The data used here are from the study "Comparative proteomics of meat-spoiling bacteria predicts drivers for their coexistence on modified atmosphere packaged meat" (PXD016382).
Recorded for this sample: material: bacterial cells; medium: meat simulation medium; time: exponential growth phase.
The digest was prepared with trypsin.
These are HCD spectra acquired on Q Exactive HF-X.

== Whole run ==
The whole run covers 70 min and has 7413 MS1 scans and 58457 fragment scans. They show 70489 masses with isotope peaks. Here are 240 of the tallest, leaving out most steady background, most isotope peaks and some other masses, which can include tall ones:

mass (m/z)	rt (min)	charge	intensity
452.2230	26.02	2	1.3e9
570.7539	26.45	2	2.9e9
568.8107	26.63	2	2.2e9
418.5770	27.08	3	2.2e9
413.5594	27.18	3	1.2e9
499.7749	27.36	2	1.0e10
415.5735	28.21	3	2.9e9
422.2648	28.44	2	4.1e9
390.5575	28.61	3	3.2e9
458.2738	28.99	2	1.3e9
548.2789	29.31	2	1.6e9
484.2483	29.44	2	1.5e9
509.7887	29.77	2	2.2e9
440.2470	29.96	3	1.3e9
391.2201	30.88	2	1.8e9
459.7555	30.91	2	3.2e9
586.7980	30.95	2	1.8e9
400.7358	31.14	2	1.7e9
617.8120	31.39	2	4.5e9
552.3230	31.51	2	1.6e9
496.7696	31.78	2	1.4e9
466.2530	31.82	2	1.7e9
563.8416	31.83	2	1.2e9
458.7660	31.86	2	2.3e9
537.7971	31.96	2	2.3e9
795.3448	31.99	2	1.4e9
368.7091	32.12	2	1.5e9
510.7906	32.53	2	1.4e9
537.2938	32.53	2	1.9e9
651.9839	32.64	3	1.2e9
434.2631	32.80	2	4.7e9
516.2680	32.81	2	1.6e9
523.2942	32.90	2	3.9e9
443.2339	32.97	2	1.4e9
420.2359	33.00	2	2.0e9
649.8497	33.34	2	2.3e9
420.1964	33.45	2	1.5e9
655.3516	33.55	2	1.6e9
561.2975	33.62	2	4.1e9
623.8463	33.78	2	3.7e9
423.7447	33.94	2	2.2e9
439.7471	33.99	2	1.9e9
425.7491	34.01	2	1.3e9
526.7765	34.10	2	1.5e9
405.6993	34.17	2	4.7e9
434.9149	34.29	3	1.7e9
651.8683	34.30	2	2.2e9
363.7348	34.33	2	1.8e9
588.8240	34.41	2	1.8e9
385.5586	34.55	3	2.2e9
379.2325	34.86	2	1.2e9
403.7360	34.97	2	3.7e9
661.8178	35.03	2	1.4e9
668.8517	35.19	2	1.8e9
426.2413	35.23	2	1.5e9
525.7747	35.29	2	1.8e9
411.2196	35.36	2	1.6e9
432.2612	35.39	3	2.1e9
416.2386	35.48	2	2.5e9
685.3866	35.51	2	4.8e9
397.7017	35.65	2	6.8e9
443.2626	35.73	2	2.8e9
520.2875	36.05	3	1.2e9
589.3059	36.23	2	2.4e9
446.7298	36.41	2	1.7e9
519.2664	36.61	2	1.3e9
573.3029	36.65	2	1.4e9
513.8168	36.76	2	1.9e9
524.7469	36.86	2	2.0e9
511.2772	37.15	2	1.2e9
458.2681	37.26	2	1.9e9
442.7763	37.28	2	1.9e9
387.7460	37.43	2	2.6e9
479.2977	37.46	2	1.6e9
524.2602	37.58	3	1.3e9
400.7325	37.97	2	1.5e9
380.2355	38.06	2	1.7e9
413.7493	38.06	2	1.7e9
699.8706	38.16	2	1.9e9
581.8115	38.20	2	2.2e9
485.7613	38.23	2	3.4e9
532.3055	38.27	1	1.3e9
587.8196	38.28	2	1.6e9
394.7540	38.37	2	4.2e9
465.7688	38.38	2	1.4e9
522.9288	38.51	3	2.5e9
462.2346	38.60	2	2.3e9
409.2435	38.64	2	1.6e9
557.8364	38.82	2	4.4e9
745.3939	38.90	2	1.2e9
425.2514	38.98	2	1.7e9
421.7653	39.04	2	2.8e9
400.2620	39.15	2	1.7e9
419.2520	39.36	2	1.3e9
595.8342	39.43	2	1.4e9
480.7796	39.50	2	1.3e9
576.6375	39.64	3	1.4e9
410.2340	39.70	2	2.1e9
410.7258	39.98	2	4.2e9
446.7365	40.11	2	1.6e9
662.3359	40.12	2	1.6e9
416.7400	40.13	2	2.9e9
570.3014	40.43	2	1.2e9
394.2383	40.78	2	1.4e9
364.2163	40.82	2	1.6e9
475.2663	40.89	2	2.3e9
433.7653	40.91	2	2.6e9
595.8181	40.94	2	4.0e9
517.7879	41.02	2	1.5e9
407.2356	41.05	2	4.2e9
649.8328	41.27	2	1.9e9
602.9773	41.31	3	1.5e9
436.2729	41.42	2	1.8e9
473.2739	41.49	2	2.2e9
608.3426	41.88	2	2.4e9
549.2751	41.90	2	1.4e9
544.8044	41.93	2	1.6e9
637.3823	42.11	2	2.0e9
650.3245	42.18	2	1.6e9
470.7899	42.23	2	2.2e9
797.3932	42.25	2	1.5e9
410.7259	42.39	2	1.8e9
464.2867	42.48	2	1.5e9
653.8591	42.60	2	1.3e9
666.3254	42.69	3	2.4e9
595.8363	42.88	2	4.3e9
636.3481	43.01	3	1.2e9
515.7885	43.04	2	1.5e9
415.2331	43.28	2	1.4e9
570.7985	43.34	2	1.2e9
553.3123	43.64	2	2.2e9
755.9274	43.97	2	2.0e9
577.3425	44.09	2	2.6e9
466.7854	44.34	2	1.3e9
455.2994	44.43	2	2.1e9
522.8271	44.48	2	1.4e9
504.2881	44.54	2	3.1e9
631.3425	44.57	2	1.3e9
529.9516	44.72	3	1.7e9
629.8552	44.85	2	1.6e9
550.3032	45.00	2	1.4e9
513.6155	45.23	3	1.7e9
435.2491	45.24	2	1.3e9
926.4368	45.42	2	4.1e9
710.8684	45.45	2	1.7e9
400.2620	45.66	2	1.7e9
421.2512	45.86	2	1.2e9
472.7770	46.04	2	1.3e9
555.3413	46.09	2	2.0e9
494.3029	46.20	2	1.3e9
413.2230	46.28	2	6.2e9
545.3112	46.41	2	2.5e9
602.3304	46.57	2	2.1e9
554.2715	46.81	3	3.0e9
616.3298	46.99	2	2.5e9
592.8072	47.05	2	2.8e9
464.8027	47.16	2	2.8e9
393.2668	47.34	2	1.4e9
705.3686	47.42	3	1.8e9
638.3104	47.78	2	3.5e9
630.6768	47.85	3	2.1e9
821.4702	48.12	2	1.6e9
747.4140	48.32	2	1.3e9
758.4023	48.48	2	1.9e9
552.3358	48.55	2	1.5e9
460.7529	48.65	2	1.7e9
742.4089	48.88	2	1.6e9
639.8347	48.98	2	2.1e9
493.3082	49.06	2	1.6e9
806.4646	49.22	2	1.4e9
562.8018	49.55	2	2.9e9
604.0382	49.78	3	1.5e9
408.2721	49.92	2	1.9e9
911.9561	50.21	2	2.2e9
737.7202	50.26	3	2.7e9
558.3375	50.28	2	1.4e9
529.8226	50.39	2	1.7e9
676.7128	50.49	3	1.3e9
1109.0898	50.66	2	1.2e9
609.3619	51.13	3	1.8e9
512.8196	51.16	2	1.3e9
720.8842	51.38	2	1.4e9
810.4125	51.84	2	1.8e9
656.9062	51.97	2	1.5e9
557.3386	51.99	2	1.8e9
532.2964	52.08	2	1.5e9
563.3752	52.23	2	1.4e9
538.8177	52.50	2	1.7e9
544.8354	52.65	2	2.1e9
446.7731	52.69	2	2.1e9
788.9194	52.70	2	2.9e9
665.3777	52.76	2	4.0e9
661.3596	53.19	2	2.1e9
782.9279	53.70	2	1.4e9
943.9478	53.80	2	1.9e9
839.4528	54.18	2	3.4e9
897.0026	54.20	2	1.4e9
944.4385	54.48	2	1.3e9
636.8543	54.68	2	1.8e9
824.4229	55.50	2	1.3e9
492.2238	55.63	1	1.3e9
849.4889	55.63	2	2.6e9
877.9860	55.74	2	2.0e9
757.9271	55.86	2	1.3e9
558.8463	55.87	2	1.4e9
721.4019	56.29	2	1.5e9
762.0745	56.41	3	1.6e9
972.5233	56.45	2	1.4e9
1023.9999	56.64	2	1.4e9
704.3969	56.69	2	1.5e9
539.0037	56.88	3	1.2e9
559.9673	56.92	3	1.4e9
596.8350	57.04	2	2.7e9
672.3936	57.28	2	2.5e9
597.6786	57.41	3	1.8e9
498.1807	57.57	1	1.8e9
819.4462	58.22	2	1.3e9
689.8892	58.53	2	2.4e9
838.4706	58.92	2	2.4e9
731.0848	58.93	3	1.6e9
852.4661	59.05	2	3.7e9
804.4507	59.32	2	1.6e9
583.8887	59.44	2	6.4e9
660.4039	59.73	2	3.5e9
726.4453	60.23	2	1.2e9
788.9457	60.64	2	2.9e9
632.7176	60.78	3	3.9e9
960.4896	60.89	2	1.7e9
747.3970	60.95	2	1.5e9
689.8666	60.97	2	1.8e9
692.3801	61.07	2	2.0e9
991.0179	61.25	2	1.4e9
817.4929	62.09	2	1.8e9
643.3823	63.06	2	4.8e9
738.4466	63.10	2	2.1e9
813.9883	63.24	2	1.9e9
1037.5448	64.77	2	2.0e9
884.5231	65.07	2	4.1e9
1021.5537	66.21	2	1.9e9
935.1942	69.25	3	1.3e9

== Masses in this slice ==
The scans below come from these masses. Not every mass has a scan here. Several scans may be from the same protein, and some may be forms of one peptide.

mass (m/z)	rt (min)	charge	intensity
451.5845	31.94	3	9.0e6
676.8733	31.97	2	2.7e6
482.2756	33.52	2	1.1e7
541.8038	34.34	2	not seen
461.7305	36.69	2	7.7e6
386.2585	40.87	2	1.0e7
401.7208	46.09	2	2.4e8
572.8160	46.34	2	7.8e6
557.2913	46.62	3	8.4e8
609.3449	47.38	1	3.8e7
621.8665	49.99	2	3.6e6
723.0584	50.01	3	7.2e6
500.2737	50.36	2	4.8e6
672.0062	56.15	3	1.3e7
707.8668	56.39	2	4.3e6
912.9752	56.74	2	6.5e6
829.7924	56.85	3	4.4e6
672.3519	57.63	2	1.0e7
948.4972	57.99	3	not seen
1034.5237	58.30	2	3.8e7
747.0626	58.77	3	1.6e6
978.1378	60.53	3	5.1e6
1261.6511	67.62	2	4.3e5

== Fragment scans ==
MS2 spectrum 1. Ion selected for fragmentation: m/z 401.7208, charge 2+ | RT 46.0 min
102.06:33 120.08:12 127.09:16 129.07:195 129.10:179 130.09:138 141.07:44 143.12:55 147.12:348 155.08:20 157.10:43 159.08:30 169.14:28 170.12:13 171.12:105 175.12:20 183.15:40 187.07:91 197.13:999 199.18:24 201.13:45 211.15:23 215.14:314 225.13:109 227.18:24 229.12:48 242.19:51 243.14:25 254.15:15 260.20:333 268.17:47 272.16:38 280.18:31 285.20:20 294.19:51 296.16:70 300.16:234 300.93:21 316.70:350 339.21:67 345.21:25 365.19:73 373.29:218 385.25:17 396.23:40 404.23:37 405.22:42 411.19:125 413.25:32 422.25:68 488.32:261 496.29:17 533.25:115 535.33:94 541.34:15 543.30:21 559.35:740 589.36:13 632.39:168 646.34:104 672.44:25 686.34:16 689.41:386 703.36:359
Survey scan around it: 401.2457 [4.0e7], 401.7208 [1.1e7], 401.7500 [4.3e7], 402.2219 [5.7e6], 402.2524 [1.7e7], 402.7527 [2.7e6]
Call: no reliable match

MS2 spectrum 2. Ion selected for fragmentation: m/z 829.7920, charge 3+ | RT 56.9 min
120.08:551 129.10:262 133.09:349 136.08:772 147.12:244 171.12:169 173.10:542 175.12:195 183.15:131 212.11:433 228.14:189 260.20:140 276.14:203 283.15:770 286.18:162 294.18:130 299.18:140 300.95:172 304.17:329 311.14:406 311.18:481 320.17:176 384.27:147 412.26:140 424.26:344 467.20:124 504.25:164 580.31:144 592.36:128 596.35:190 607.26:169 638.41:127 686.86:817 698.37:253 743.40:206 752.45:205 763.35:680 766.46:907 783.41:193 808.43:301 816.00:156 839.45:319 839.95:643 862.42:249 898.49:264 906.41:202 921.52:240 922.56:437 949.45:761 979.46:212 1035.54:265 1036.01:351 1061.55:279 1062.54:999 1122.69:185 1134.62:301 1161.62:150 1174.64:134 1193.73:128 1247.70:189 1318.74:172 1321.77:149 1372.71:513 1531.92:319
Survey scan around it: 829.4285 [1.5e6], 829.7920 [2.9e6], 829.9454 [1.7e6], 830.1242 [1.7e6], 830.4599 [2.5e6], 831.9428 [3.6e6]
Call: YFSSIEEVPLGAASIGQVHAAVLK at M+1
Estimated probability: 0.90
Not ruled out: nothing close
Protein: Protein kinase domain-containing protein (CNY62_05560, A0A291KG47)
Explained peaks: 120.08 [imm F], 129.10 [y1-H2O], 136.08 [imm Y], 147.12 [y1], 260.20 [y2], 283.15 [a2], 299.18 [internal IGQ], 311.14 [b2], 467.20 [b4-H2O], 638.41 [y6], 766.46 [y16^2], 816.00 [y17^2], 922.56 [y9], 1122.69 [y11], 1161.62 [b23-H2O^2], 1193.73 [y12], 1321.77 [y14], 1531.92 [y16]

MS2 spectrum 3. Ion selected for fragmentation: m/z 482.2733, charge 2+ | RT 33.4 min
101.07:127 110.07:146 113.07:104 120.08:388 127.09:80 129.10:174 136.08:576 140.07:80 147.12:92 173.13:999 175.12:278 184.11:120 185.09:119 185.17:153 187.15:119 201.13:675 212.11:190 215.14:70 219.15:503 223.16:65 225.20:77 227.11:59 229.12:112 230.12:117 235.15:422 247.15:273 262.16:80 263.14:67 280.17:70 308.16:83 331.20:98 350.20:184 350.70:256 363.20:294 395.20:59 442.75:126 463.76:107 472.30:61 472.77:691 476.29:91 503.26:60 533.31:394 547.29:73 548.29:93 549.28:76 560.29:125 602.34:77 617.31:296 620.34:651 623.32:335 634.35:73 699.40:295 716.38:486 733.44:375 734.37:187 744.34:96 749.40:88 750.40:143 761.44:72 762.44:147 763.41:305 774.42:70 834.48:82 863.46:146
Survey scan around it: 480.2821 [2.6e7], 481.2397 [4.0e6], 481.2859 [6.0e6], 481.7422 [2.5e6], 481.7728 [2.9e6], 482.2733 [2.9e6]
Call: QTLSGITSR at M+1
Estimated probability: 0.90
Not ruled out: TVTLM[Oxidation]APSK - 0.05
Another sequence also explains some of the peaks.
Protein: UDP-N-acetylglucosamine 2-epimerase (non-hydrolyzing) (mnaA, A0A2X0PVK8)
Explained peaks under the best match: 101.07 [a1], 175.12 [y1], 212.11 [b2-H2O], 230.12 [b2], 262.16 [y2], 363.20 [y3], 472.77 [prec-H2O^2], 476.29 [y4], 533.31 [y5], 602.34 [y6-H2O], 620.34 [y6], 733.44 [y7], 834.48 [y8]

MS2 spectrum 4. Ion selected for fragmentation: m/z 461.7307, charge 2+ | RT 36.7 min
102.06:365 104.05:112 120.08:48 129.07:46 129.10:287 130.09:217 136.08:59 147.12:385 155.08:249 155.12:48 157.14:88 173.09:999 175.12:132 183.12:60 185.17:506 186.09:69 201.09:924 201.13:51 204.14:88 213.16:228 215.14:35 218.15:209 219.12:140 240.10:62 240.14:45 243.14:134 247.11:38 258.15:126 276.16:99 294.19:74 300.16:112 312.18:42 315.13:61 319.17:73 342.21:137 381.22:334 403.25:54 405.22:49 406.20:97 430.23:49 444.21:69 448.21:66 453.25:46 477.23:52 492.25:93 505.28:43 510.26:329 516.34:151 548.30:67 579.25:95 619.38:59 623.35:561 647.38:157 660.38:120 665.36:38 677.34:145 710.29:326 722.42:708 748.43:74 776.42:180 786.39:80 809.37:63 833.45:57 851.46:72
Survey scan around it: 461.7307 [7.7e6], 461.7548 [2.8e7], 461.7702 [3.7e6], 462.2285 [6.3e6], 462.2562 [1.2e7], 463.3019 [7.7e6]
Call: LVMMEDGK
Estimated probability: 0.99
Not ruled out: nothing close
Protein: Cobalt ABC transporter ATP-binding protein (CNY62_07715, A0A1D2LWQ2)
Explained peaks: 102.06 [imm E], 104.05 [imm M], 129.10 [y1-H2O], 130.09 [y1-NH3], 147.12 [y1], 185.17 [a2], 204.14 [y2], 213.16 [b2], 319.17 [y3], 448.21 [y4], 579.25 [y5], 710.29 [y6], 809.37 [y7]
Further peaks fit a co-eluting peptide: AEVLEYAK, 2+, precursor 461.75. Ions: 201.09 [b2], 218.15 [y2], 300.16 [b3], 381.22 [y3], 510.26 [y4], 623.35 [y5], 722.42 [y6]

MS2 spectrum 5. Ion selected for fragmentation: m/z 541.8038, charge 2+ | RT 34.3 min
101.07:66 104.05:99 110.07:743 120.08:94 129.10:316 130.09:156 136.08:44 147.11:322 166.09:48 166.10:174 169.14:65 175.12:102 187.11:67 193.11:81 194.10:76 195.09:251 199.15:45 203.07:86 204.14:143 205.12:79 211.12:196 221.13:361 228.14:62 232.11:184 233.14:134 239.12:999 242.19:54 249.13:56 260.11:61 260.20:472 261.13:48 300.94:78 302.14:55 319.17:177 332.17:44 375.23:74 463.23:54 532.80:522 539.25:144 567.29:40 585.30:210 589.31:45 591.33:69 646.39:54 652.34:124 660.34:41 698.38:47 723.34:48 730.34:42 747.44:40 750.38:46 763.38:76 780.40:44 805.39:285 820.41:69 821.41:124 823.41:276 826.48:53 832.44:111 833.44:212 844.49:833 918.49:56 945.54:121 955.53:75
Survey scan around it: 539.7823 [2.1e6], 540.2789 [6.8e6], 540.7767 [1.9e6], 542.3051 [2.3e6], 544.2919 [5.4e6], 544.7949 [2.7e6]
Call: HTPTASLDLK
Estimated probability: 0.99
Not ruled out: nothing close
Protein: cysteine-S-conjugate beta-lyase (CNY62_07520, A0A1D2L589)
Explained peaks: 110.07 [imm H], 129.10 [y1-H2O], 130.09 [y1-NH3], 147.11 [y1], 211.12 [a2], 239.12 [b2], 242.19 [y2-H2O], 260.20 [y2], 375.23 [y3], 532.80 [prec-H2O^2], 585.30 [internal PTASLD], 646.39 [y6], 747.44 [y7], 805.39 [b8-H2O], 823.41 [b8], 826.48 [y8-H2O], 844.49 [y8], 918.49 [b9-H2O], 945.54 [y9]

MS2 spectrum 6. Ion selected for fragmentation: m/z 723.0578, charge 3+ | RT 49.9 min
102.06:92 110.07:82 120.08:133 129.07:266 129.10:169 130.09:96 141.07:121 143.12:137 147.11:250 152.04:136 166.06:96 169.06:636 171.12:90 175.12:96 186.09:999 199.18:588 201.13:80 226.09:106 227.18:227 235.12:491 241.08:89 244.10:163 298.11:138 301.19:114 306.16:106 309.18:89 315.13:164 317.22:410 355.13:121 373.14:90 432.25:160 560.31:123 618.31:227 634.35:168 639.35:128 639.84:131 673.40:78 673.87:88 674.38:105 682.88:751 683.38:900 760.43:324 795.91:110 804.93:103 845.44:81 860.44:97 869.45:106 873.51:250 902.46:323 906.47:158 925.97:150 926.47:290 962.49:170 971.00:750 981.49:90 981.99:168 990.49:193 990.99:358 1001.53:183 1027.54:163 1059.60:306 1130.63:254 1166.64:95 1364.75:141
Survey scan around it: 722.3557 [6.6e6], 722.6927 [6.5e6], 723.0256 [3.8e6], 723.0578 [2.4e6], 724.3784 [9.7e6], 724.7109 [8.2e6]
Call: IIENNRPETVVGNLWQER
Estimated probability: 0.90
Not ruled out: nothing close
Protein: Cobalt ABC transporter ATP-binding protein (CNY62_07715, A0A1D2LWQ2)
Explained peaks: 102.06 [imm E], 175.12 [y1], 199.18 [a2], 227.18 [b2], 618.31 [y4], 845.44 [y6], 902.46 [y7], 906.47 [y15^2], 962.49 [y16-NH3^2], 971.00 [y16^2], 1001.53 [y8], 1027.54 [y17^2], 1166.64 [b10]

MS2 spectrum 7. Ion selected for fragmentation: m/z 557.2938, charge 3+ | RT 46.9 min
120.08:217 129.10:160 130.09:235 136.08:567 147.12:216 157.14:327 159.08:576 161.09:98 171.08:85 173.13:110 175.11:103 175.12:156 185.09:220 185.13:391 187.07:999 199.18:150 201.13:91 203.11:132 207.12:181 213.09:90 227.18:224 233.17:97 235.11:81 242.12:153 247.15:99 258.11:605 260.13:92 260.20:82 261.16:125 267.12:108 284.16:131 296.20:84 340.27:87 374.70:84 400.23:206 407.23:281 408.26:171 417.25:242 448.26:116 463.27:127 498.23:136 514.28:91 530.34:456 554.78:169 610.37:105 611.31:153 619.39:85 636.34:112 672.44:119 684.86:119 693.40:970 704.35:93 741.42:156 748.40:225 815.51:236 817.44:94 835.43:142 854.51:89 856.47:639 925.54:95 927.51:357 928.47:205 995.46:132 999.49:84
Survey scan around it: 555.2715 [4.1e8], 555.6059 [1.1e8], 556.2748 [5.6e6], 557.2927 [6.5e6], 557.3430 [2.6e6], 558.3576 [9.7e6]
Call: TTVFLLC[Carbamidomethyl]SPHNPAGR
Estimated probability: 0.99
Not ruled out: nothing close
Protein: cysteine-S-conjugate beta-lyase (CNY62_07520, A0A1D2L589)
Explained peaks: 120.08 [imm F], 175.11 [a2], 175.12 [y1], 185.09 [b2-H2O], 203.11 [b2], 284.16 [b3-H2O], 374.70 [y7^2], 400.23 [y4], 498.23 [y9^2], 514.28 [y5], 554.78 [y10^2], 611.31 [y11^2], 684.86 [y12^2], 748.40 [y7], 817.44 [b7-H2O], 835.43 [y8], 995.46 [y9]

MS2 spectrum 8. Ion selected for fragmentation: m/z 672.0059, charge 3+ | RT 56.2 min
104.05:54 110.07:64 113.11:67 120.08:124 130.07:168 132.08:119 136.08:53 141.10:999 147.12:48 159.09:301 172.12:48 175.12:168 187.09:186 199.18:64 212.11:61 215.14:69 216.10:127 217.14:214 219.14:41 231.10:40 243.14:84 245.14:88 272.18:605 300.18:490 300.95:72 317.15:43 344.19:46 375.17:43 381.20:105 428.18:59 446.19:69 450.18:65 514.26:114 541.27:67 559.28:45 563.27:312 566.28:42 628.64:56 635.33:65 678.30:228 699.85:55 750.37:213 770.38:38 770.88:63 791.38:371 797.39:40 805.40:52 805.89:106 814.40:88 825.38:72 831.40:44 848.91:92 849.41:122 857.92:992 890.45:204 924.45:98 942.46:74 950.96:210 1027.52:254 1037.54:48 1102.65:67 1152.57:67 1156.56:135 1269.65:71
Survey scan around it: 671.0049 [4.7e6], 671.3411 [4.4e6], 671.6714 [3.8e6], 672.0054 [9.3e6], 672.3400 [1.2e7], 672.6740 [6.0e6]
Call: IWSQTELEHVIDLC[Carbamidomethyl]DR
Estimated probability: 0.99
Not ruled out: nothing close
Protein: cysteine-S-conjugate beta-lyase (CNY62_07520, A0A1D2L589)
Explained peaks: 110.07 [imm H], 159.09 [imm W], 175.12 [y1], 215.14 [internal EL-CO], 216.10 [internal SQ], 231.10 [internal TE], 243.14 [internal EL], 272.18 [a2], 300.18 [b2], 317.15 [internal SQT], 344.19 [internal TEL], 446.19 [internal SQTE], 450.18 [y3], 514.26 [y8^2], 563.27 [y4], 635.33 [y10^2], 678.30 [y5], 699.85 [y11^2], 750.37 [y12^2], 791.38 [y6], 805.40 [y13-H2O^2], 805.89 [y13-NH3^2], 814.40 [y13^2], 848.91 [y14-H2O^2], 849.41 [y14-NH3^2], 857.92 [y14^2], 890.45 [y7], 942.46 [y15-NH3^2], 950.96 [y15^2], 1027.52 [y8], 1156.56 [y9], 1269.65 [y10]

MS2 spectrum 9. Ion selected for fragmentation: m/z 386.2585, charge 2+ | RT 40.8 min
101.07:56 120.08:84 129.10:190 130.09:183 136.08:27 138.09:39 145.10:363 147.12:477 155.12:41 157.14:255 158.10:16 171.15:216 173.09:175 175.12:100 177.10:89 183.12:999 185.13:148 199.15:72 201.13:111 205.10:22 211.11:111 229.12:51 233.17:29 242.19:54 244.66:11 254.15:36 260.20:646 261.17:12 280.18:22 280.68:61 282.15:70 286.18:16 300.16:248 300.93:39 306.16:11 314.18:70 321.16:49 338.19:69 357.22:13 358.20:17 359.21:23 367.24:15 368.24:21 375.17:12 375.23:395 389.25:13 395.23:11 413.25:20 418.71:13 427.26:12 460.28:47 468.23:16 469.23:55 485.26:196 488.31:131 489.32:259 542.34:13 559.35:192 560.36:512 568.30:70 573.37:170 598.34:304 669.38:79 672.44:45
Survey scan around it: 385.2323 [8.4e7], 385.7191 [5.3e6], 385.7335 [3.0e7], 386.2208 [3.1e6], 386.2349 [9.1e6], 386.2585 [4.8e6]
Call: VVLAEIK
Estimated probability: 0.99
Not ruled out: nothing close
Protein: Cobalt ABC transporter ATP-binding protein (CNY62_07715, A0A1D2LWQ2)
Explained peaks: 129.10 [y1-H2O], 130.09 [y1-NH3], 147.12 [y1], 171.15 [a2], 199.15 [b2], 242.19 [y2-H2O], 260.20 [y2], 314.18 [internal LAE], 389.25 [y3], 413.25 [internal VLAE], 427.26 [internal LAEI], 460.28 [y4], 573.37 [y5], 672.44 [y6]

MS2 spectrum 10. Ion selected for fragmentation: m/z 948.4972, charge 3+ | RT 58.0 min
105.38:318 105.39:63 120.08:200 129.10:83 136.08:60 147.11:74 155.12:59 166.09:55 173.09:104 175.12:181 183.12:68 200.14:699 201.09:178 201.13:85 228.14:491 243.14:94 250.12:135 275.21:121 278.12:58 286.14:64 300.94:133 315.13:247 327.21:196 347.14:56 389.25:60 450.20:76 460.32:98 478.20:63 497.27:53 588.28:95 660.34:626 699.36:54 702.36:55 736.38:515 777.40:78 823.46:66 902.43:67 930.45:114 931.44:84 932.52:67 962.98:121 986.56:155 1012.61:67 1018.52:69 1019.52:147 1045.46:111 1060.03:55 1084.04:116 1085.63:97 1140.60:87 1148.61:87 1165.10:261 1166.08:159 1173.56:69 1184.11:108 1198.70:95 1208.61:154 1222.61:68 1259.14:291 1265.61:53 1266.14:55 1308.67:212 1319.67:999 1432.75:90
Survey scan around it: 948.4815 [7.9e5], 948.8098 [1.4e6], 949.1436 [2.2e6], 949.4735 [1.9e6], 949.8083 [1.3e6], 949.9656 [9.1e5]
Call: NIVTSPLNYNNNRYEIDFTDLSLK
Estimated probability: 0.90
Not ruled out: nothing close
Protein: cysteine-S-conjugate beta-lyase (CNY62_07520, A0A1D2L589)
Explained peaks: 120.08 [imm F], 129.10 [y1-H2O], 136.08 [imm Y], 147.11 [y1], 200.14 [a2], 228.14 [b2], 286.14 [internal TSP], 327.21 [b3], 460.32 [y4], 497.27 [b5-H2O], 1060.03 [y17^2], 1165.10 [y19^2], 1208.61 [y20^2], 1259.14 [y21^2], 1308.67 [y22^2]

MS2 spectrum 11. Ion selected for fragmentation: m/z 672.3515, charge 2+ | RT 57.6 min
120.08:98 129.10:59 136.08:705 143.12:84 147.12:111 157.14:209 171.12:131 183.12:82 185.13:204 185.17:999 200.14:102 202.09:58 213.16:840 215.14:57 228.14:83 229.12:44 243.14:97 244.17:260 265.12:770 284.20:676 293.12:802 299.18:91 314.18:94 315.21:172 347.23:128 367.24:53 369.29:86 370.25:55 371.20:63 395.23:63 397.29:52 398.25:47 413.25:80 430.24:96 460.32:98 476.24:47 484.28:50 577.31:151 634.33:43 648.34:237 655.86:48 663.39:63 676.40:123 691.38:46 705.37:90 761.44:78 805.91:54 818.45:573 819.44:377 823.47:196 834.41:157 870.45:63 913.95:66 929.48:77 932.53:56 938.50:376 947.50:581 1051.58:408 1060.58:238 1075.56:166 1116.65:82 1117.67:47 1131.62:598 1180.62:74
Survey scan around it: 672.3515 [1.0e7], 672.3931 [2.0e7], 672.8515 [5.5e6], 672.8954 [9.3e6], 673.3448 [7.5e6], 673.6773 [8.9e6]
Call: YEIDFTDLSLK
Estimated probability: 0.99
Not ruled out: nothing close
Protein: cysteine-S-conjugate beta-lyase (CNY62_07520, A0A1D2L589)
Explained peaks: 120.08 [imm F], 129.10 [y1-H2O], 136.08 [imm Y], 147.12 [y1], 265.12 [a2], 293.12 [b2], 347.23 [y3], 460.32 [y4], 676.40 [y6], 823.47 [y7], 938.50 [y8], 1051.58 [y9], 1180.62 [y10]
Further peaks fit a co-eluting peptide: LVALEGLAFDAPK, 2+, precursor 672.39. Ions: 213.16 [b2], 244.17 [y2], 284.20 [b3], 315.21 [y3], 397.29 [b4], 430.24 [y4], 577.31 [y5], 648.34 [y6], 818.45 [y8], 947.50 [y9], 1060.58 [y10], 1131.62 [y11]

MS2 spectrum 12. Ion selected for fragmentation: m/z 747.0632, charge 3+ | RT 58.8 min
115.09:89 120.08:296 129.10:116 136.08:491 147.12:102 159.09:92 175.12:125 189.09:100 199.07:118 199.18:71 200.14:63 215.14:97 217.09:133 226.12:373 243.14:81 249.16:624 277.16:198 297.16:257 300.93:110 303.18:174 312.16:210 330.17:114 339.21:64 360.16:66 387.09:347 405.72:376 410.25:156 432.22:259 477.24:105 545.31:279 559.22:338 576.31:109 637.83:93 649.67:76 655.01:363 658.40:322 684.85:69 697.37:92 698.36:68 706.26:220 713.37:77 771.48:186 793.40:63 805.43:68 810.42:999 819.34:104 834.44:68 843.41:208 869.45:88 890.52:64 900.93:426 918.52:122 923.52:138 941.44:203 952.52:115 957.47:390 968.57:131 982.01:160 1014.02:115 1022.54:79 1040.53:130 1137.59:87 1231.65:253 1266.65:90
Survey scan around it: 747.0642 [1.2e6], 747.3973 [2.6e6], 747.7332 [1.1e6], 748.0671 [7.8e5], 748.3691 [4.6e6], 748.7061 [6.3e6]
Call: YLPQALTWEDVIPHVENSK
Estimated probability: 0.99
Not ruled out: nothing close
Protein: Cobalt ABC transporter ATP-binding protein (CNY62_07715, A0A1D2LWQ2)
Explained peaks: 129.10 [y1-H2O], 136.08 [imm Y], 147.12 [y1], 159.09 [imm W], 249.16 [a2], 277.16 [b2], 297.16 [internal PQA], 339.21 [internal LPQ], 405.72 [y7^2], 410.25 [internal LPQA], 477.24 [y4], 576.31 [y5], 655.01 [y17^3], 697.37 [internal PQALTW], 713.37 [y6], 793.40 [y7-NH3], 810.42 [y7], 869.45 [y15^2], 923.52 [y8], 982.01 [y17^2], 1137.59 [y10], 1266.65 [y11]

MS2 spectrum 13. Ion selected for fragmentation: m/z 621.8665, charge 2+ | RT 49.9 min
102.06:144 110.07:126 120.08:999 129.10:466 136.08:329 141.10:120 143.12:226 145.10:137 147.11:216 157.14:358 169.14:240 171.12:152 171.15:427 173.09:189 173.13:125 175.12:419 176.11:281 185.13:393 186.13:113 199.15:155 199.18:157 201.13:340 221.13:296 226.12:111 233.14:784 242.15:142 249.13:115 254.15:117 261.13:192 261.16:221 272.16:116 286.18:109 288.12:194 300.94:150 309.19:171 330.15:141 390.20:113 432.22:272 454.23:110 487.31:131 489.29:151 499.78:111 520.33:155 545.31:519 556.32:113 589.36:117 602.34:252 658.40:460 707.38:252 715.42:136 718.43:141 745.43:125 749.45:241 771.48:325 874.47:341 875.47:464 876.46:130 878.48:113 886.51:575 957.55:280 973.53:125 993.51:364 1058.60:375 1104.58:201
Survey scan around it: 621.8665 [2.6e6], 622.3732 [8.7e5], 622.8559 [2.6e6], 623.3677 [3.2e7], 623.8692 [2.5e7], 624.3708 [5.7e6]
Call: LATADLLIQER
Estimated probability: 0.99
Not ruled out: nothing close
Protein: Protein kinase domain-containing protein (CNY62_05560, A0A291KG47)
Explained peaks: 102.06 [imm E], 157.14 [a2], 175.12 [y1], 185.13 [b2], 286.18 [b3], 288.12 [internal TAD], 432.22 [y3], 454.23 [b5-H2O], 545.31 [y4], 556.32 [y10-H2O^2], 658.40 [y5], 771.48 [y6], 886.51 [y7], 957.55 [y8], 1058.60 [y9]

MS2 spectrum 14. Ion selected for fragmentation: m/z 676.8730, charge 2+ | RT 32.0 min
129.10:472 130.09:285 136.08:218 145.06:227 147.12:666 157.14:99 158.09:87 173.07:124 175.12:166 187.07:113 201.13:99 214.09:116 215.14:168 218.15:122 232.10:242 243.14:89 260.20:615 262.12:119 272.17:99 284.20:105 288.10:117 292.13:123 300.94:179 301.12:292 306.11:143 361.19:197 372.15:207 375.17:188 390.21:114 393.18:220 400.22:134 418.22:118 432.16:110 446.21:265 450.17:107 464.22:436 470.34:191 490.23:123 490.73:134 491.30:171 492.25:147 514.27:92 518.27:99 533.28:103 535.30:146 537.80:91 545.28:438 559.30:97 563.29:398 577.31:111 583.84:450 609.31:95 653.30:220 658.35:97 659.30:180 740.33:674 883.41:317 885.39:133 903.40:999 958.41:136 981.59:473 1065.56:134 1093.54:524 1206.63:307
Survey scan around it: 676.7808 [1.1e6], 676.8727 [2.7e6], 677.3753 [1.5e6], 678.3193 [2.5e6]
Call: ADNAPEREPILK
Estimated probability: 0.99
Not ruled out: nothing close
Protein: Cobalt ABC transporter ATP-binding protein (CNY62_07715, A0A1D2LWQ2)
Explained peaks: 129.10 [y1-H2O], 130.09 [y1-NH3], 147.12 [y1], 187.07 [b2], 260.20 [y2], 301.12 [b3], 372.15 [b4], 470.34 [y4], 490.73 [b9^2], 491.30 [y8^2], 583.84 [y10^2], 609.31 [internal PEREP], 883.41 [b8], 981.59 [y8], 1093.54 [b10], 1206.63 [b11]

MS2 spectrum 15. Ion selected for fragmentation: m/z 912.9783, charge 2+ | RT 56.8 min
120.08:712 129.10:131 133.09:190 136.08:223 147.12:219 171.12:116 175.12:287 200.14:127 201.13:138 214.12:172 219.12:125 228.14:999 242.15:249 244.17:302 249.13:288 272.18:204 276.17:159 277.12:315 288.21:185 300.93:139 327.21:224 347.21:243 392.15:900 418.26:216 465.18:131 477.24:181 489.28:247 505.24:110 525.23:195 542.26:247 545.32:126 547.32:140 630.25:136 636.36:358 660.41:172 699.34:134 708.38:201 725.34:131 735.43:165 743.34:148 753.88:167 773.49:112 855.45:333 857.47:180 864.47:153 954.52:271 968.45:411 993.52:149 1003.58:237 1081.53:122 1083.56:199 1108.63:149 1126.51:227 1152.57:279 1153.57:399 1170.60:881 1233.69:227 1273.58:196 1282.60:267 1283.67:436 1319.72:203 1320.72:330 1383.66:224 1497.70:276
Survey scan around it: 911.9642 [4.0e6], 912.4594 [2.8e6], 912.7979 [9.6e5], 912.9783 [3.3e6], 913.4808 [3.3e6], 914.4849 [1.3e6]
Call: IADNQISEVFYQEIR
Estimated probability: 0.99
Not ruled out: nothing close
Protein: Carboxymuconolactone decarboxylase family protein (ydfG, A0A1D2LRB8)
Explained peaks: 120.08 [imm F], 136.08 [imm Y], 175.12 [y1], 288.21 [y2], 525.23 [b5-NH3], 542.26 [b5], 545.32 [y4], 708.38 [y5], 855.45 [y6], 954.52 [y7], 1083.56 [y8], 1152.57 [y9-H2O], 1153.57 [y9-NH3], 1170.60 [y9], 1283.67 [y10]
Further peaks fit a co-eluting peptide: INVNTEC[Carbamidomethyl]QEVFAAATR, 2+, precursor 911.95. Ions: 228.14 [b2], 276.17 [y2], 327.21 [b3], 347.21 [y3], 489.28 [y5], 636.36 [y6], 735.43 [y7], 864.47 [y8]

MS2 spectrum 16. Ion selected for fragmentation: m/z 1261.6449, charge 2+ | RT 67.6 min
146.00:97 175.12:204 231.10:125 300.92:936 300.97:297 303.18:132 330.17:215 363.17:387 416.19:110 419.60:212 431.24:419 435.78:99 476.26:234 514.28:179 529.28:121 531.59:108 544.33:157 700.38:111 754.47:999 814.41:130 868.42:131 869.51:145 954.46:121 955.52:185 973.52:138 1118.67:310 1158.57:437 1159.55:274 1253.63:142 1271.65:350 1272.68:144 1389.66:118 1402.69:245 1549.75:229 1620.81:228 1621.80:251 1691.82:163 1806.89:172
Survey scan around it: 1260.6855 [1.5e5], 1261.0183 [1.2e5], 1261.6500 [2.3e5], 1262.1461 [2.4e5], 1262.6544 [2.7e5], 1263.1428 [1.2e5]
Call: TFNLAGLNAAFMIC[Carbamidomethyl]EDPLLQQR
Estimated probability: 0.99
Not ruled out: nothing close
Protein: cysteine-S-conjugate beta-lyase (CNY62_07520, A0A1D2L589)
Explained peaks: 175.12 [y1], 303.18 [y2], 363.17 [b3], 431.24 [y3], 476.26 [b4], 529.28 [b5-H2O], 544.33 [y4], 700.38 [b7-NH3], 754.47 [y6], 814.41 [b8-NH3], 869.51 [y7], 955.52 [b10-H2O], 973.52 [b10], 1158.57 [y9], 1253.63 [y10-H2O], 1271.65 [y10], 1402.69 [y11], 1549.75 [y12], 1620.81 [y13], 1691.82 [y14]

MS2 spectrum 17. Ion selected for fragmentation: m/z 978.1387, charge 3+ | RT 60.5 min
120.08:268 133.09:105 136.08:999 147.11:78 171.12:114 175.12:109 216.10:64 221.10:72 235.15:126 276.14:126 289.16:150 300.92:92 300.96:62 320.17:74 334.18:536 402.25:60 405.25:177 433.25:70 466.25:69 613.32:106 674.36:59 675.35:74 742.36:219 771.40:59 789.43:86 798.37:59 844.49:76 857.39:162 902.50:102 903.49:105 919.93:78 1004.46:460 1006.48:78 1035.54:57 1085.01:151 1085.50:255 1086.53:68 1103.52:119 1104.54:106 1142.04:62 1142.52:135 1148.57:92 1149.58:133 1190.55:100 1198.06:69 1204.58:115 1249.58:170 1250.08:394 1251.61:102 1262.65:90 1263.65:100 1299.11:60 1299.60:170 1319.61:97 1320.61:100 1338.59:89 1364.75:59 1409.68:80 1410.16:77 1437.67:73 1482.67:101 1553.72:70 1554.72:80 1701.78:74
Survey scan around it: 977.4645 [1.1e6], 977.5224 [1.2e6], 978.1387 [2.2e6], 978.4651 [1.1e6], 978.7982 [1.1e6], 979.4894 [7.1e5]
Call: IGYVSQNPAYHFAYDTVFDEFYQR at M+2
Estimated probability: 0.90
Not ruled out: IGYVSQN[Deamidated]PAYHFAYDTVFDEFYQR at M+1 - 0.05
The extra dalton could be deamidation or an isotope peak.
Protein: Cobalt ABC transporter ATP-binding protein (CNY62_07715, A0A1D2LWQ2)
Explained peaks under the best match: 120.08 [imm F], 136.08 [imm Y], 171.12 [b2], 175.12 [y1], 216.10 [internal SQ], 221.10 [internal GY], 320.17 [internal GYV], 334.18 [b3], 405.25 [a4], 433.25 [b4], 466.25 [y3], 613.32 [y4], 742.36 [y5], 857.39 [y6], 1004.46 [y7], 1085.01 [y17^2], 1085.50 [y17^2+i], 1103.52 [y8], 1142.04 [y18^2], 1204.58 [y9], 1249.58 [y20^2], 1250.08 [y20^2+i], 1299.11 [y21^2], 1299.60 [y21^2+i], 1319.61 [y10], 1320.61 [y10+i], 1482.67 [y11], 1553.72 [y12], 1554.72 [y12+i]

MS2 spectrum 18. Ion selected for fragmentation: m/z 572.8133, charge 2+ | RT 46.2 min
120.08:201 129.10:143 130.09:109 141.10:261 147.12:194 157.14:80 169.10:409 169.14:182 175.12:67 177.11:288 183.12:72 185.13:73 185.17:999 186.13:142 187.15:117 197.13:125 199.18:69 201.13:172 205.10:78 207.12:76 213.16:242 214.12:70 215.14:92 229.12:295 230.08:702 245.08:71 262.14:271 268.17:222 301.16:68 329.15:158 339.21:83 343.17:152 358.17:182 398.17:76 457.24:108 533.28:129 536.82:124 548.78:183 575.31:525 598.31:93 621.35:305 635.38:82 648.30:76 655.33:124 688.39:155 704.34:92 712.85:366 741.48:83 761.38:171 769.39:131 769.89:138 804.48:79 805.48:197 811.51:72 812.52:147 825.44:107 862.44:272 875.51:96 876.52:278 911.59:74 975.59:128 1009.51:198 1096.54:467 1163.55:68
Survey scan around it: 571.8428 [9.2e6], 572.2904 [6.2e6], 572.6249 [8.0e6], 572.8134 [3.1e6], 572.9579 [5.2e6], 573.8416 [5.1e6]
Call: LDEVIPMATR
Estimated probability: 0.90
Not ruled out: nothing close
Protein: Cobalt ABC transporter ATP-binding protein (CNY62_07715, A0A1D2LWQ2)
Explained peaks: 175.12 [y1], 201.13 [a2], 229.12 [b2], 358.17 [b3], 457.24 [b4], 575.31 [y5], 688.39 [y6]

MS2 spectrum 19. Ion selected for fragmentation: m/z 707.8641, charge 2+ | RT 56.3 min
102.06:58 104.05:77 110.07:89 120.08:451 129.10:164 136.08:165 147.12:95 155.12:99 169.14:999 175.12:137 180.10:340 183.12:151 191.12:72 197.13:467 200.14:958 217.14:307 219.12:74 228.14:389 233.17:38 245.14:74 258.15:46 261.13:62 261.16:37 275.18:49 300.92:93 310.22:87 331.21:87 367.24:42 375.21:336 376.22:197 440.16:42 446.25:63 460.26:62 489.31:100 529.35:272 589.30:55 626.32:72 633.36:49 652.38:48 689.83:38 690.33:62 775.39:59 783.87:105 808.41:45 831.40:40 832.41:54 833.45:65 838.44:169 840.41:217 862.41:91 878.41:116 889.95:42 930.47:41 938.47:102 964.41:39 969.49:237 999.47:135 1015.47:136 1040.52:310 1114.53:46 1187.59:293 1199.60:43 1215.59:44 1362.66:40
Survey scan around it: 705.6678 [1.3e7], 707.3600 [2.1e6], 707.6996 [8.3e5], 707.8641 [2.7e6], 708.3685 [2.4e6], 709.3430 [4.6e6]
Call: NLFAMEGYLTQK
Estimated probability: 0.99
Not ruled out: nothing close
Protein: Carboxymuconolactone decarboxylase family protein (ydfG, A0A1D2LRB8)
Explained peaks: 102.06 [imm E], 104.05 [imm M], 120.08 [imm F], 129.10 [y1-H2O], 136.08 [imm Y], 147.12 [y1], 191.12 [internal FA-CO], 200.14 [a2], 219.12 [internal FA], 228.14 [b2], 233.17 [internal LF-CO], 258.15 [y2-NH3], 261.16 [internal LF], 275.18 [y2], 375.21 [b3], 376.22 [y3], 446.25 [b4], 489.31 [y4], 652.38 [y5], 838.44 [y7], 969.49 [y8], 1040.52 [y9], 1187.59 [y10]
Further peaks fit a co-eluting peptide: LMPVLGM[Oxidation]YTVHSWEEGVR, 3+, precursor 707.36. Ions: 175.12 [y1], 245.14 [b2], 331.21 [y3], 460.26 [y4], 589.30 [y5], 862.41 [y7], 999.47 [y8], 1199.60 [y10], 1362.66 [y11]

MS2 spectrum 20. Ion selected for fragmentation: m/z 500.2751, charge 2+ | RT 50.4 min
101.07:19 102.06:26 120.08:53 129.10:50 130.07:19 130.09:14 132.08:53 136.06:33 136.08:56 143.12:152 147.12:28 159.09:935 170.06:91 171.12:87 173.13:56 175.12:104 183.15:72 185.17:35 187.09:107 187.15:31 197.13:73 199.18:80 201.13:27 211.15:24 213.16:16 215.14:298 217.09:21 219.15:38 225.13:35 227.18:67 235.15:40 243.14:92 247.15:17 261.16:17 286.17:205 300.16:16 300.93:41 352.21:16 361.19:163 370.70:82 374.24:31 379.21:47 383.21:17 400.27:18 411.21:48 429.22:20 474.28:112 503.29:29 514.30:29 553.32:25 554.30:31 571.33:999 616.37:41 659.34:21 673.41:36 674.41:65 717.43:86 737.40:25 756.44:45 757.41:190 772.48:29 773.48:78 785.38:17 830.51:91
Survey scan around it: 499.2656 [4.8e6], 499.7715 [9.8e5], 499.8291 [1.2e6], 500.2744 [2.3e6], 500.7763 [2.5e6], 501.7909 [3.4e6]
Call: ELWPIGER
Estimated probability: 0.99
Not ruled out: nothing close
Protein: Cobalt ABC transporter ATP-binding protein (CNY62_07715, A0A1D2LWQ2)
Explained peaks: 102.06 [a1], 143.12 [internal IG-CO], 159.09 [imm W], 171.12 [internal IG], 175.12 [y1], 183.15 [internal PI-CO], 211.15 [internal PI], 215.14 [a2], 225.13 [b2-H2O], 243.14 [b2], 286.17 [y5^2], 361.19 [y3], 370.70 [y6-NH3^2], 379.21 [y6^2], 411.21 [b3-H2O], 429.22 [b3], 474.28 [y4], 553.32 [y5-H2O], 554.30 [y5-NH3], 571.33 [y5], 757.41 [y6]

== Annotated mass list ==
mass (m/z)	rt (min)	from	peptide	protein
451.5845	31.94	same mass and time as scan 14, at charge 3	ADNAPEREPILK	Cobalt ABC transporter ATP-binding protein (A0A1D2LWQ2)
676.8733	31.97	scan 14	ADNAPEREPILK	Cobalt ABC transporter ATP-binding protein (A0A1D2LWQ2)
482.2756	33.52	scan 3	QTLSGITSR at M+1	mnaA
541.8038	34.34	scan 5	HTPTASLDLK	cysteine-S-conjugate beta-lyase (A0A1D2L589)
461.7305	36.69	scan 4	LVMMEDGK	Cobalt ABC transporter ATP-binding protein (A0A1D2LWQ2)
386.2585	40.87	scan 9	VVLAEIK	Cobalt ABC transporter ATP-binding protein (A0A1D2LWQ2)
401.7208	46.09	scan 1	unknown	-
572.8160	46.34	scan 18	LDEVIPMATR	Cobalt ABC transporter ATP-binding protein (A0A1D2LWQ2)
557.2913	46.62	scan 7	TTVFLLC[Carbamidomethyl]SPHNPAGR	cysteine-S-conjugate beta-lyase (A0A1D2L589)
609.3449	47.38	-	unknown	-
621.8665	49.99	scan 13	LATADLLIQER	Protein kinase domain-containing protein (A0A291KG47)
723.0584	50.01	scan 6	IIENNRPETVVGNLWQER	Cobalt ABC transporter ATP-binding protein (A0A1D2LWQ2)
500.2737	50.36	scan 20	ELWPIGER	Cobalt ABC transporter ATP-binding protein (A0A1D2LWQ2)
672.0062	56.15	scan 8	IWSQTELEHVIDLC[Carbamidomethyl]DR	cysteine-S-conjugate beta-lyase (A0A1D2L589)
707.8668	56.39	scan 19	NLFAMEGYLTQK	ydfG
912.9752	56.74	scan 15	IADNQISEVFYQEIR	ydfG
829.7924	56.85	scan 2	YFSSIEEVPLGAASIGQVHAAVLK at M+1	Protein kinase domain-containing protein (A0A291KG47)
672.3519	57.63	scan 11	YEIDFTDLSLK	cysteine-S-conjugate beta-lyase (A0A1D2L589)
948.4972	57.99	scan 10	NIVTSPLNYNNNRYEIDFTDLSLK	cysteine-S-conjugate beta-lyase (A0A1D2L589)
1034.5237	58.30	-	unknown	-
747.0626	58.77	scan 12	YLPQALTWEDVIPHVENSK	Cobalt ABC transporter ATP-binding protein (A0A1D2LWQ2)
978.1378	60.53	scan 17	IGYVSQNPAYHFAYDTVFDEFYQR at M+2	Cobalt ABC transporter ATP-binding protein (A0A1D2LWQ2)
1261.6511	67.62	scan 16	TFNLAGLNAAFMIC[Carbamidomethyl]EDPLLQQR	cysteine-S-conjugate beta-lyase (A0A1D2L589)

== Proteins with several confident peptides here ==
- Scans 2 and 13: 2 peptides of Protein kinase domain-containing protein (CNY62_05560, A0A291KG47). These scans cover residues 126-149 and 238-248 of its 563 residues.
- Scans 4, 6, 9, 12, 14, 17, 18 and 20: 8 peptides of Cobalt ABC transporter ATP-binding protein (CNY62_07715, A0A1D2LWQ2). These scans cover residues 2-8, 55-62, 203-238, 283-294, 370-393 and 530-548 of its 551 residues.
- Scans 5, 7, 8, 10, 11 and 16: 6 peptides of cysteine-S-conjugate beta-lyase (CNY62_07520, A0A1D2L589). These scans cover residues 132-155, 161-191, 210-219 and 232-253 of its 395 residues.
- Scans 15 and 19: 2 peptides of Carboxymuconolactone decarboxylase family protein (ydfG, A0A1D2LRB8). These scans cover residues 17-28 and 99-113 of its 146 residues.